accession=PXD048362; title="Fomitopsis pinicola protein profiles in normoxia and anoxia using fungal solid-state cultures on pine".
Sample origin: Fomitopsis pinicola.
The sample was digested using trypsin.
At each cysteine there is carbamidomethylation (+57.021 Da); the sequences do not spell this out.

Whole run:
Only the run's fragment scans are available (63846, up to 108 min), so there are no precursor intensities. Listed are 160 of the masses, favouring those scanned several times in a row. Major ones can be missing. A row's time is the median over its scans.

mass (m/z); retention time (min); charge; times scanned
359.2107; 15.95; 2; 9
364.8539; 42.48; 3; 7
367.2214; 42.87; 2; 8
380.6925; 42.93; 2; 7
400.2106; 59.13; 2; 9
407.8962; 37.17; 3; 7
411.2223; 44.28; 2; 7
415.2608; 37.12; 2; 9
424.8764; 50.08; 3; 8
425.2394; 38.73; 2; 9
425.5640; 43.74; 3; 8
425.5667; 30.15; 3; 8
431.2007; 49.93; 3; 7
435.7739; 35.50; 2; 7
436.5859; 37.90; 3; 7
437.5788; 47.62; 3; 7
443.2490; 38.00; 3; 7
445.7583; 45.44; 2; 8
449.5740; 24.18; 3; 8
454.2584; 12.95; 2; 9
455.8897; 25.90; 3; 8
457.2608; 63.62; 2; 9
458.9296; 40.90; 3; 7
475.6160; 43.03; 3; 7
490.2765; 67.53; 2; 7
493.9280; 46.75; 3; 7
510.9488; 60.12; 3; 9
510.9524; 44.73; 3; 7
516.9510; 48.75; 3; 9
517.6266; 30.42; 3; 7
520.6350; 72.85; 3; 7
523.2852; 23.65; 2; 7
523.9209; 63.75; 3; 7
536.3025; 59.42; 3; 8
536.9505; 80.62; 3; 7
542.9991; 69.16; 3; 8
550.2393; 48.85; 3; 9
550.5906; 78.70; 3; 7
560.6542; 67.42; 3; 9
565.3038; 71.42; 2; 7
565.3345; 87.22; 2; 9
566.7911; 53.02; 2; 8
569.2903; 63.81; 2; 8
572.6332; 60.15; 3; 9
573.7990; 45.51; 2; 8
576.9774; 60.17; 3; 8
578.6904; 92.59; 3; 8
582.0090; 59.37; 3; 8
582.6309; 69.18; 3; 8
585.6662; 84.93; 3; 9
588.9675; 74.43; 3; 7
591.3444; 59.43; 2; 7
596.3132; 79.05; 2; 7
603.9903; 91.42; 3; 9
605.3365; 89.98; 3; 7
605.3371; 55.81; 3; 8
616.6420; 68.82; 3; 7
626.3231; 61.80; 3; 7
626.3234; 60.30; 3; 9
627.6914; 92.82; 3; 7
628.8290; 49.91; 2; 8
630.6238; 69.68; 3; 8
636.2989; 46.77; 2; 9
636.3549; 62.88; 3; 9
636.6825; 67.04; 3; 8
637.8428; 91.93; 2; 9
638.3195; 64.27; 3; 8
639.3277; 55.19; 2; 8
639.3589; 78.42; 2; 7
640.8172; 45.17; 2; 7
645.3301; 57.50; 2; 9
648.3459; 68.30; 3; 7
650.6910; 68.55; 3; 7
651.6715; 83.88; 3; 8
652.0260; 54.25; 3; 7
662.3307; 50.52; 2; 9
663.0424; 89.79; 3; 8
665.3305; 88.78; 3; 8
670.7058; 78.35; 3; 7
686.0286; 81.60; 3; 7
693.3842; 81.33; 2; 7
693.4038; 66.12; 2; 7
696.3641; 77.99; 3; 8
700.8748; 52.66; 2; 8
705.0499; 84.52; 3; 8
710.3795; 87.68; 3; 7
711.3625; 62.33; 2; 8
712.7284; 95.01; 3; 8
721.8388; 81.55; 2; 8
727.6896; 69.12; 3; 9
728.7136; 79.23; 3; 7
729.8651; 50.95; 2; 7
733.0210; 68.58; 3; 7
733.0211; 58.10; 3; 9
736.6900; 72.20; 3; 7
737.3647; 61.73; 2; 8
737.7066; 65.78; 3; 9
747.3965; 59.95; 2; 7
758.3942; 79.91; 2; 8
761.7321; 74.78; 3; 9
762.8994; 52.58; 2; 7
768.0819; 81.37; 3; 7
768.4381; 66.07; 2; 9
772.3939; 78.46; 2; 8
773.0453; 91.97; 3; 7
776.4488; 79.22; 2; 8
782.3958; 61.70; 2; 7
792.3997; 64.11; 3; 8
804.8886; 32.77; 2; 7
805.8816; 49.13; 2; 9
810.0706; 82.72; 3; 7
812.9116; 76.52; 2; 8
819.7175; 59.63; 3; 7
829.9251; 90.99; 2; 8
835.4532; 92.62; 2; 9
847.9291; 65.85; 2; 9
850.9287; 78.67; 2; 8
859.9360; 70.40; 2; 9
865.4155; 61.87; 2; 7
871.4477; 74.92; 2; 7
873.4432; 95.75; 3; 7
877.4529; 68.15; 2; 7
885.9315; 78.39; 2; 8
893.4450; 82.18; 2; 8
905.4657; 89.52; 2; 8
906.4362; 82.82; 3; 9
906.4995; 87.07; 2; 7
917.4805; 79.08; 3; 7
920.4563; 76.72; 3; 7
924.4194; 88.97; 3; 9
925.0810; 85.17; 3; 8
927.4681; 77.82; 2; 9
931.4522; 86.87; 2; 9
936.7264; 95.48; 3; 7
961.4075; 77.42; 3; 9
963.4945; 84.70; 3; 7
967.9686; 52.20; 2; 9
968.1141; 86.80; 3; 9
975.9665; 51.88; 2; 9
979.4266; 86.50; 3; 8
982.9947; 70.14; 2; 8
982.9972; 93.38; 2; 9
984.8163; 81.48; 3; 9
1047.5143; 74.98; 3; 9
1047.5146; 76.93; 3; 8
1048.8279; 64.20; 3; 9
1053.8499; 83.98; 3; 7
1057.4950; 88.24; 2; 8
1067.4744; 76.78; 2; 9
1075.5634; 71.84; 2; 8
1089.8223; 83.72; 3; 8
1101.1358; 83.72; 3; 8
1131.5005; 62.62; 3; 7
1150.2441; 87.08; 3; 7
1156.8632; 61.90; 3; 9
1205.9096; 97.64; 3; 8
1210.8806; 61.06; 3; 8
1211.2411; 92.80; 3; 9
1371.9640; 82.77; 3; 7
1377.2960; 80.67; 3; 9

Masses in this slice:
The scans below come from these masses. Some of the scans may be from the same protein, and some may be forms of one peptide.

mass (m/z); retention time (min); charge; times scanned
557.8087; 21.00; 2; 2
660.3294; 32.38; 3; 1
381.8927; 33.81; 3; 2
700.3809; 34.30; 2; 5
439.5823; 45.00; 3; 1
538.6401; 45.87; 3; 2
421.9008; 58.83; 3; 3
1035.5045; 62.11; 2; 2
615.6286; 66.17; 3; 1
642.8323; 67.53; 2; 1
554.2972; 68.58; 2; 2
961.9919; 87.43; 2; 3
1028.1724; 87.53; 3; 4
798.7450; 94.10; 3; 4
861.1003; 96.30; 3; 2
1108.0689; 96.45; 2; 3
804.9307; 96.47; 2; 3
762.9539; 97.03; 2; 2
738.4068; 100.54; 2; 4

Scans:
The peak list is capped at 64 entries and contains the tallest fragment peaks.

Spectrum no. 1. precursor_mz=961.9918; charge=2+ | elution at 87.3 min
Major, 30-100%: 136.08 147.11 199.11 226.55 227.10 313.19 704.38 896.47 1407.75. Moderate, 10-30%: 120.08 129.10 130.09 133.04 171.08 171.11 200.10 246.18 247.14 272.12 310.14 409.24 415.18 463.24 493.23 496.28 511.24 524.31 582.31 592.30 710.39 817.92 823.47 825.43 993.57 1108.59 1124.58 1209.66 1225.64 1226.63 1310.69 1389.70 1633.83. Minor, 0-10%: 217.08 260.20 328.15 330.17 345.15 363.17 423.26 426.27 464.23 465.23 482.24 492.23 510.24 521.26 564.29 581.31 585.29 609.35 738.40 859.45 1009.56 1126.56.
Best match: TSTPEPTTDGIIWTYLK
Confidence: very strong, 99%
Marked peaks: y1-H2O+ = 129.10, y1-NH3+ = 130.09, imm. Y = 136.08, y1+ = 147.11, b2-H2O+ = 171.08, y2+ = 260.20, b3-H2O+ = 272.12, TPE-H2O internal = 310.14, TPE internal = 328.15, STPE internal = 415.18, y3+ = 423.26, y4+ = 524.31, PTTDGI internal = 585.29, y12++ = 704.38, y5+ = 710.39, y6+ = 823.47, y8+ = 993.57, y9+ = 1108.59, y10+ = 1209.66, y11+ = 1310.69, y12+ = 1407.75, y14+ = 1633.83
Looks chimeric with: QAILSETGGGETTSCYTDLASELSYVK/3 at m/z 960.78, with b2+ = 200.10, y2+ = 246.18, b3+ = 313.19, y3+ = 409.24, b4+ = 426.27, y4+ = 496.28, y5+ = 609.35, y6+ = 738.40, y7+ = 825.43, y8+ = 896.47, y9+ = 1009.56, y10+ = 1124.58

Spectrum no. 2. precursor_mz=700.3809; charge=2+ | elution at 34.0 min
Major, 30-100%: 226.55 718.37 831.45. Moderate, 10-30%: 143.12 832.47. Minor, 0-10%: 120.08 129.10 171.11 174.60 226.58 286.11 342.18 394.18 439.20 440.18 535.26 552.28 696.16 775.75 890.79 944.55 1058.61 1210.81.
Best match: AVGNNIIPSSTGAAK
Confidence: strong, 90%
Marked peaks: y1-H2O+ = 129.10, a2+ = 143.12, b2+ = 171.11, GNN internal = 286.11, b4+ = 342.18, b5-NH3+ = 439.20, b6-NH3+ = 552.28, y8+ = 718.37, y9+ = 831.45, y10+ = 944.55

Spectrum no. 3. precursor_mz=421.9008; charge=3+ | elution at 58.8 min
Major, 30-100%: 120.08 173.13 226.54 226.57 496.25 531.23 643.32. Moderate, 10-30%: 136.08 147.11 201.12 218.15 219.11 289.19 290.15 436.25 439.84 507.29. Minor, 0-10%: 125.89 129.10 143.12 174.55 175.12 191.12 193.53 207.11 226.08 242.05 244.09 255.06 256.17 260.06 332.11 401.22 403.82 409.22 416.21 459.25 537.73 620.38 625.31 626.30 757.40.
Best match: RVCDLLAFAAK
Confidence: very strong, 99%
Marked peaks: b2-NH3++ = 120.08, y1-H2O+ = 129.10, y1+ = 147.11, y2-NH3+ = 201.12, y2+ = 218.15, b2+ = 256.17, y3+ = 289.19, AFA internal = 290.15, b3+ = 416.21, y4+ = 436.25, y9-NH3++ = 496.25, y5+ = 507.29, b4+ = 531.23, y6+ = 620.38, b6+ = 757.40

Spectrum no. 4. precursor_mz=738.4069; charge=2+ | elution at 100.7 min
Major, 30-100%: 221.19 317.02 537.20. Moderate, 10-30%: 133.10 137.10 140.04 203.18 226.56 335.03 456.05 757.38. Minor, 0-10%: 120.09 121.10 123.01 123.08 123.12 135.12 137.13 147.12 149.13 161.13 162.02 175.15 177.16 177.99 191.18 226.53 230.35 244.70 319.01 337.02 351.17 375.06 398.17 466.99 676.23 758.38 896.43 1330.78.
Best match: none found

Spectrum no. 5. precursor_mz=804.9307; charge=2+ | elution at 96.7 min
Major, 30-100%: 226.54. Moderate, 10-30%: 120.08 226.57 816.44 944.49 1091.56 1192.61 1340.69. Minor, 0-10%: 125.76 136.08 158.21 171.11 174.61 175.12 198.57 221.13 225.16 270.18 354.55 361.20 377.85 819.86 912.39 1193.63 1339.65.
Best match: LGVFTFQNVEIWR
Confidence: very strong, 99%
Marked peaks: imm. F = 120.08, b2+ = 171.11, y1+ = 175.12, b3+ = 270.18, y6+ = 816.44, y7+ = 944.49, y8+ = 1091.56, y9+ = 1192.61

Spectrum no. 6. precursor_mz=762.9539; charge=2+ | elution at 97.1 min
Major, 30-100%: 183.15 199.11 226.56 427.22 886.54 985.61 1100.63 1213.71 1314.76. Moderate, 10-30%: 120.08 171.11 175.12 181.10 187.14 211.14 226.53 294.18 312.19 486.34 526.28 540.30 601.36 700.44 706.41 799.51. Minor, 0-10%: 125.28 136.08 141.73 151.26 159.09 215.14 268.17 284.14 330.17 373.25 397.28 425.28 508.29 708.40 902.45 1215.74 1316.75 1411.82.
Best match: IPTIDVSVVDLVVR
Confidence: very strong, 99%
Marked peaks: PT-CO internal = 171.11, y1+ = 175.12, PT-H2O internal = 181.10, a2+ = 183.15, TI-CO internal = 187.14, PT internal = 199.11, b2+ = 211.14, TI internal = 215.14, b3-H2O+ = 294.18, b3+ = 312.19, TID internal = 330.17, a4+ = 397.28, b4+ = 425.28, PTID internal = 427.22, y4+ = 486.34, PTIDV internal = 526.28, b5+ = 540.30, y5+ = 601.36, y6+ = 700.44, y13++ = 706.41, y7+ = 799.51, y8+ = 886.54, y9+ = 985.61, y10+ = 1100.63, y11+ = 1213.71, y12+ = 1314.76, y13+ = 1411.82

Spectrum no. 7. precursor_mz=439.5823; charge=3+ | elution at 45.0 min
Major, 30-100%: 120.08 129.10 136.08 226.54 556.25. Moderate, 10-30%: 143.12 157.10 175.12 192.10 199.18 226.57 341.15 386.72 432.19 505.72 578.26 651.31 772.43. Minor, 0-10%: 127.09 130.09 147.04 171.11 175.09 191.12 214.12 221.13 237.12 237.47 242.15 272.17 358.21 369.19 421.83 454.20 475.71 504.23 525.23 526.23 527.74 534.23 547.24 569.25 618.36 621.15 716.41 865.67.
Best match: GVGIAFGPDVTKR
Confidence: very strong, 99%
Marked peaks: imm. F = 120.08, a2+ = 129.10, b2+ = 157.10, y1+ = 175.12, b3+ = 214.12, GIA internal = 242.15, y6++ = 358.21, y7++ = 386.72, y5+ = 618.36, y7+ = 772.43

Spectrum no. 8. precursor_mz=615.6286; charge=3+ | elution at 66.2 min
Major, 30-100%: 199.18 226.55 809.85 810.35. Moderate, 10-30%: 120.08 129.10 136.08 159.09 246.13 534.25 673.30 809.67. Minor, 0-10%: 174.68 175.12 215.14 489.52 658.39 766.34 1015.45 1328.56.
Best match: LISWYDNEWGYSRR
Confidence: strong, 90%
Marked peaks: imm. Y = 136.08, imm. W = 159.09, y1+ = 175.12, a2+ = 199.18, y8++ = 534.25, y10++ = 673.30, y11++ = 766.34, y12++ = 809.85, y12++ iso1 = 810.35, y10-NH3+ = 1328.56

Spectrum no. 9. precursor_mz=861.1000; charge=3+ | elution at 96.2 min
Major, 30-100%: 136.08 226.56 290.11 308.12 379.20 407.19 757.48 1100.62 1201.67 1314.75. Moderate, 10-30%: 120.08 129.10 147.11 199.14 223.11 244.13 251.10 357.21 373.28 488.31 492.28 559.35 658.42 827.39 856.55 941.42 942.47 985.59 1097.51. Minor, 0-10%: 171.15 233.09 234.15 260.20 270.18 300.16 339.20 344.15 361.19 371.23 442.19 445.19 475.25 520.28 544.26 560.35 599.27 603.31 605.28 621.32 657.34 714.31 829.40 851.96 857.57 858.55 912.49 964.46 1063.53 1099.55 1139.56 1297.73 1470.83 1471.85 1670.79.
Best match: VVISAPSADAPMFVVGVNLDSYDSK
Confidence: strong, 90%
Marked peaks: imm. F = 120.08, y1-H2O+ = 129.10, imm. Y = 136.08, y1+ = 147.11, a2+ = 171.15, b2+ = 199.14, y2+ = 234.15, y5+ = 599.27, y7+ = 827.39, y8+ = 941.42, y18++ = 964.46, y10+ = 1097.51, b12+ = 1139.56, y15+ = 1670.79
Looks chimeric with: YSGILTDEAIVADLLK/2 at m/z 860.97, with b2+ = 251.10, y2+ = 260.20, b3+ = 308.12, y3+ = 373.28, y4+ = 488.31, b10+ = 1063.53

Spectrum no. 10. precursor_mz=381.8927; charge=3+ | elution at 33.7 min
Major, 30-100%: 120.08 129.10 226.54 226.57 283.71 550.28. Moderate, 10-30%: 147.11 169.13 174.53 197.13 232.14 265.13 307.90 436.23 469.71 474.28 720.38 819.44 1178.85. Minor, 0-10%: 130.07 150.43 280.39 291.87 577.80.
Best match: PVKVGINGFGR
Confidence: very strong, 99%
Marked peaks: imm. F = 120.08, a2+ = 169.13, b2+ = 197.13, y2+ = 232.14, y4+ = 436.23, y9++ = 474.28, y5+ = 550.28, y7+ = 720.38

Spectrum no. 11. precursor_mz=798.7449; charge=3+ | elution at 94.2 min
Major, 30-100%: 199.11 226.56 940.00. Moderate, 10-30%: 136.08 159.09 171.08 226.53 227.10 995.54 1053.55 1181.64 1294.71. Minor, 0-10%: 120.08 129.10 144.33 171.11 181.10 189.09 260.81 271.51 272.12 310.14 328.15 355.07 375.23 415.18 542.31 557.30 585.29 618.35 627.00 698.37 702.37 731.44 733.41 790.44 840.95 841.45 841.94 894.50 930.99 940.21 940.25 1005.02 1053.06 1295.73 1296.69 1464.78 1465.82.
Relative to scan 1, the neutral mass is about 471.24 Da heavier. Shifted by that mass: that scan's y1+ to 618.35 (y5+ here), y2+ to 731.44 (y6+ here), y3+ to 894.50 (y7+ here), y4+ to 995.54 (y8+ here), y5+ to 1181.64 (y9+ here).
Best match: TSTPEPTTDGIIWTYLKDVTR
Confidence: very strong, 99%
Marked peaks: imm. Y = 136.08, imm. W = 159.09, b2-H2O+ = 171.08, b2+ = 189.09, b3-H2O+ = 272.12, TPE-H2O internal = 310.14, TPE internal = 328.15, y3+ = 375.23, STPE internal = 415.18, PTTDGI internal = 585.29, y5+ = 618.35, y18+++ = 702.37, y6+ = 731.44, y13++ = 790.44, y14++ = 840.95, y7+ = 894.50, y16-H2O++ = 930.99, y16++ = 940.00, y8+ = 995.54, y18++ = 1053.06, y9+ = 1181.64, y10+ = 1294.71

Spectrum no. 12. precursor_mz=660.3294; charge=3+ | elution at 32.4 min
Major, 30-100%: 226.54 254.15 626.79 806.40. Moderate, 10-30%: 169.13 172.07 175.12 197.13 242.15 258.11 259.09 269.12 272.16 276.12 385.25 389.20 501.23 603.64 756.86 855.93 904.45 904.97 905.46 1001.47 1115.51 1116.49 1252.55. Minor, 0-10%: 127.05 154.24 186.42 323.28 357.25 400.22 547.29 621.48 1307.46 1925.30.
Best match: GNPVVFLHGGPGGGADEKDR
Confidence: strong, 90%
Marked peaks: b2+ = 172.07, y1+ = 175.12, b3+ = 269.12, y10++ = 501.23, y4+ = 547.29, y13++ = 626.79, y15++ = 756.86, y16++ = 806.40, y17++ = 855.93, y18++ = 904.45, y10+ = 1001.47, y12+ = 1115.51, y13+ = 1252.55

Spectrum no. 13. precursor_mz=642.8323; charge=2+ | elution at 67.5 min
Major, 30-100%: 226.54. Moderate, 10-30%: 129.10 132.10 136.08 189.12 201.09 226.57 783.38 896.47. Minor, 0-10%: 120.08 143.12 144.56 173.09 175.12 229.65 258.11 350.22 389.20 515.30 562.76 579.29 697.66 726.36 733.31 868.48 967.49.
Best match: VIHDNFGIAEGL
Confidence: very strong, 99%
Marked peaks: imm. F = 120.08, y1+ = 132.10, y2+ = 189.12, AEG internal = 258.11, b3+ = 350.22, y4+ = 389.20, b5+ = 579.29, b6+ = 726.36, b7+ = 783.38, b8+ = 896.47, b9+ = 967.49

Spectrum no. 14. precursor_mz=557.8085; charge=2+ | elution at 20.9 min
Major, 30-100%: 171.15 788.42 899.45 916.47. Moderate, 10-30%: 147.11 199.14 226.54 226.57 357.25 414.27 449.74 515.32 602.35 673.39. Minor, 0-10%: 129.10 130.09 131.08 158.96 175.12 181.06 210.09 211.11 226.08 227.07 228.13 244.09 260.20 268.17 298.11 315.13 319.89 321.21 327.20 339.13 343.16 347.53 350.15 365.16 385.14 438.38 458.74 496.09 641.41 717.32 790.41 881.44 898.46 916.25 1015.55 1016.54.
Best match: VVQDASTGPLK
Confidence: very strong, 99%
Marked peaks: y1-H2O+ = 129.10, y1-NH3+ = 130.09, y1+ = 147.11, a2+ = 171.15, b2+ = 199.14, VQ internal = 228.13, QD internal = 244.09, y2+ = 260.20, GPL internal = 268.17, QDA internal = 315.13, b3+ = 327.20, VQD internal = 343.16, y3+ = 357.25, y4+ = 414.27, y9-H2O++ = 449.74, y9++ = 458.74, y5+ = 515.32, y6+ = 602.35, y7+ = 673.39, y8+ = 788.42, y9-H2O+ = 898.46, y9-NH3+ = 899.45, y9+ = 916.47, y10+ = 1015.55

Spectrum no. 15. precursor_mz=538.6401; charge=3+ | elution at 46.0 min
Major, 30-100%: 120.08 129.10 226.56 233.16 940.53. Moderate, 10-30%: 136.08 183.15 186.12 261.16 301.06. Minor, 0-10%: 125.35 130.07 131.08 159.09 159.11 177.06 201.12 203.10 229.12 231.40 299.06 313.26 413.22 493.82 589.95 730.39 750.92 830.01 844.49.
Best match: LFVEGKPIAVFHEK
Confidence: strong, 90%
Marked peaks: imm. F = 120.08, y1-H2O+ = 129.10, a2+ = 233.16, b2+ = 261.16, y3+ = 413.22, y6+ = 730.39, y13++ = 750.92, y8+ = 940.53

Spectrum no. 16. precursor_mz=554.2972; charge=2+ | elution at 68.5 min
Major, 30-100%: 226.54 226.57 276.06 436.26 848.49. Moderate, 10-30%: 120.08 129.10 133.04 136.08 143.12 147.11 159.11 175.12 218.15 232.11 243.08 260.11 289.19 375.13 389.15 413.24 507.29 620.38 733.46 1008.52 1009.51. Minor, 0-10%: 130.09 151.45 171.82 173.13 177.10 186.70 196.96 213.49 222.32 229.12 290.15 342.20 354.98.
Relative to scan 3, this peptide measures about 156.10 Da lighter. Recurring here: that scan's y1+, y2+, y3+, y4+, y5+ and y6+. Moved by the same mass: that scan's b3+ to 260.11 (b2+ here), b4+ to 375.13 (b3+ here).
Best match: VCDLLAFAAK
Confidence: very strong, 99%
Marked peaks: imm. F = 120.08, y1-H2O+ = 129.10, y1-NH3+ = 130.09, imm. C(cam) = 133.04, y1+ = 147.11, y2+ = 218.15, a2+ = 232.11, b2+ = 260.11, y3+ = 289.19, AFA internal = 290.15, DLL internal = 342.20, b3+ = 375.13, CDL internal = 389.15, DLLA internal = 413.24, y4+ = 436.26, y5+ = 507.29, y6+ = 620.38, y7+ = 733.46, y8+ = 848.49, y9+ = 1008.52

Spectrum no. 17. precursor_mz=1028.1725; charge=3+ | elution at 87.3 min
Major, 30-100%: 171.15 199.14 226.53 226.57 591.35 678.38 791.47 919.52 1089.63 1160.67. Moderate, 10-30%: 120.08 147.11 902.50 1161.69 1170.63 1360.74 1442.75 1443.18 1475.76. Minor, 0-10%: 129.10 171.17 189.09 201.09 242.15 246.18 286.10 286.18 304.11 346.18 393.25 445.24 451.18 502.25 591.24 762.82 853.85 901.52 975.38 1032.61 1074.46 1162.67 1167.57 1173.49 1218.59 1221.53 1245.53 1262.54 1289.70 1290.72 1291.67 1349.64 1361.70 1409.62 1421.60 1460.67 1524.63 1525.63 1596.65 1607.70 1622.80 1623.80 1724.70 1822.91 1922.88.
Best match: VVSTDFTGNDHSSIFDAEAGIQLSPTFVK
Confidence: very strong, 99%
Marked peaks: imm. F = 120.08, y1-H2O+ = 129.10, y1+ = 147.11, a2+ = 171.15, ST internal = 189.09, b2+ = 199.14, AE internal = 201.09, IQ internal = 242.15, y2+ = 246.18, STD-H2O internal = 286.10, b3+ = 286.18, STD internal = 304.11, PTF internal = 346.18, y3+ = 393.25, PTFV internal = 445.24, STDF internal = 451.18, b5+ = 502.25, y5+ = 591.35, y6+ = 678.38, y7+ = 791.47, y8-H2O+ = 901.52, y8-NH3+ = 902.50, y8+ = 919.52, y9+ = 1032.61, y10+ = 1089.63, y11+ = 1160.67, y12+ = 1289.70, y13+ = 1360.74, b14+ = 1460.67, y14+ = 1475.76

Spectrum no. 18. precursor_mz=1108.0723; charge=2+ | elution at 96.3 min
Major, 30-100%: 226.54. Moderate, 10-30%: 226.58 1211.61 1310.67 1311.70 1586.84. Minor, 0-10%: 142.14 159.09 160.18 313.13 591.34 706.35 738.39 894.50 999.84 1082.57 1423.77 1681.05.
Best match: WGSVGAAYIVESTGVFTTIEK
Confidence: strong, 90%
Marked peaks: imm. W = 159.09, b3-H2O+ = 313.13, y5+ = 591.34, y6+ = 738.39, y8+ = 894.50, y10+ = 1082.57, y11+ = 1211.61, y12+ = 1310.67, y13+ = 1423.77, y14+ = 1586.84

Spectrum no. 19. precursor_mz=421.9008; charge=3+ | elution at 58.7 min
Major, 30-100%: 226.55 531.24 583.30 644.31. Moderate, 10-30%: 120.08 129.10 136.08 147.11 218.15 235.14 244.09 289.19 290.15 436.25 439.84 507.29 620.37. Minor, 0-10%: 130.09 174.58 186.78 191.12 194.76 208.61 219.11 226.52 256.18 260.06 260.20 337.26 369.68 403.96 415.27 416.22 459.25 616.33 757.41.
Same precursor as scan 3 and at about the same time. The peaks in common include that scan's b2+, b4+, b6+, y1+, y2+, y3+, y5+ and y6+.
Best match: RVCDLLAFAAK
Confidence: very strong, 99%
Marked peaks: b2-NH3++ = 120.08, y1-H2O+ = 129.10, y1-NH3+ = 130.09, y1+ = 147.11, b3++ = 208.61, y2+ = 218.15, b2+ = 256.18, y3+ = 289.19, AFA internal = 290.15, y5+ = 507.29, b4+ = 531.24, a5+ = 616.33, y6+ = 620.37, b5+ = 644.31, b6+ = 757.41

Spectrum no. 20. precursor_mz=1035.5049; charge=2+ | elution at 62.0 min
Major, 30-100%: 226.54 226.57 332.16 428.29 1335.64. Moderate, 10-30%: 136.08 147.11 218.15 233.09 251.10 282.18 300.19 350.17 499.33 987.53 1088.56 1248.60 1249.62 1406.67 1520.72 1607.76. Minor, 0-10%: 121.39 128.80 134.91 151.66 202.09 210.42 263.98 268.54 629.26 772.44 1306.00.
Best match: YSVISNASCTTNCLAPLAK
Confidence: very strong, 99%
Marked peaks: imm. Y = 136.08, y1+ = 147.11, y2+ = 218.15, b2-H2O+ = 233.09, b2+ = 251.10, LAP internal = 282.18, SVI internal = 300.19, b3-H2O+ = 332.16, b3+ = 350.17, y4+ = 428.29, y5+ = 499.33, y7+ = 772.44, y9+ = 987.53, y10+ = 1088.56, y11+ = 1248.60, y12+ = 1335.64, y13+ = 1406.67, y14+ = 1520.72, y15+ = 1607.76

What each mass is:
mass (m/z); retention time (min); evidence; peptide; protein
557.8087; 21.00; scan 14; VVQDASTGPLK; Glyceraldehyde-3-phosphate dehydrogenase (S8FB90)
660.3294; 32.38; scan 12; GNPVVFLHGGPGGGADEKDR; Proline iminopeptidase (S8EK55)
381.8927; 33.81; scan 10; PVKVGINGFGR; Glyceraldehyde-3-phosphate dehydrogenase (S8FB90)
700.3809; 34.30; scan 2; AVGNNIIPSSTGAAK; Glyceraldehyde-3-phosphate dehydrogenase (S8FB90)
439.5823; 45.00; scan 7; GVGIAFGPDVTKR; Serine/threonine-protein phosphatase (S8DXJ3)
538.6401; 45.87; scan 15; LFVEGKPIAVFHEK; Glyceraldehyde-3-phosphate dehydrogenase (S8FB90)
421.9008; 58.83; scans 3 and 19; RVCDLLAFAAK; Glyceraldehyde-3-phosphate dehydrogenase (S8FB90)
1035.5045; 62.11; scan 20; YSVISNASCTTNCLAPLAK; Glyceraldehyde-3-phosphate dehydrogenase (S8FB90)
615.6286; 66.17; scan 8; LISWYDNEWGYSRR; Glyceraldehyde-3-phosphate dehydrogenase (S8FB90)
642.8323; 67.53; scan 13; VIHDNFGIAEGL; Glyceraldehyde-3-phosphate dehydrogenase (S8FB90)
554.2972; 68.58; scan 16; VCDLLAFAAK; Glyceraldehyde-3-phosphate dehydrogenase (S8FB90)
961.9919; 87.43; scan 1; TSTPEPTTDGIIWTYLK; Peptide N-acetyl-beta-D-glucosaminyl asparaginase amidase A N-terminal domain-containing protein (S8FA66)
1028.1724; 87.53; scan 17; VVSTDFTGNDHSSIFDAEAGIQLSPTFVK; Glyceraldehyde-3-phosphate dehydrogenase (S8FB90)
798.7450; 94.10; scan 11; TSTPEPTTDGIIWTYLKDVTR; Peptide N-acetyl-beta-D-glucosaminyl asparaginase amidase A N-terminal domain-containing protein (S8FA66)
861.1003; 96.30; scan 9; VVISAPSADAPMFVVGVNLDSYDSK; Glyceraldehyde-3-phosphate dehydrogenase (S8FB90)
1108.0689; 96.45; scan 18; WGSVGAAYIVESTGVFTTIEK; Glyceraldehyde-3-phosphate dehydrogenase (S8FB90)
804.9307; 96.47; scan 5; LGVFTFQNVEIWR; Peptide N-acetyl-beta-D-glucosaminyl asparaginase amidase A N-terminal domain-containing protein (S8FA66)
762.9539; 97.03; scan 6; IPTIDVSVVDLVVR; Glyceraldehyde-3-phosphate dehydrogenase (S8FB90)
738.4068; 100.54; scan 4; unknown; -

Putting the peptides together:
- Scans 1, 5 and 11: 3 peptides of Peptide N-acetyl-beta-D-glucosaminyl asparaginase amidase A N-terminal domain-containing protein (FOMPIDRAFT_1126369, S8FA66, Fomitopsis schrenkii). These scans cover residues 95-128 of its 573 residues.
- Scans 2, 3, 6, 8, 9, 10, 13, 14, 15, 16, 17, 18, 19 and 20: 13 peptides of Glyceraldehyde-3-phosphate dehydrogenase (FOMPIDRAFT_1024445, S8FB90, Fomitopsis schrenkii). These scans cover residues 2-12, 66-79, 86-106, 118-173, 200-214, 234-247, 260-270 and 280-332 of its 337 residues.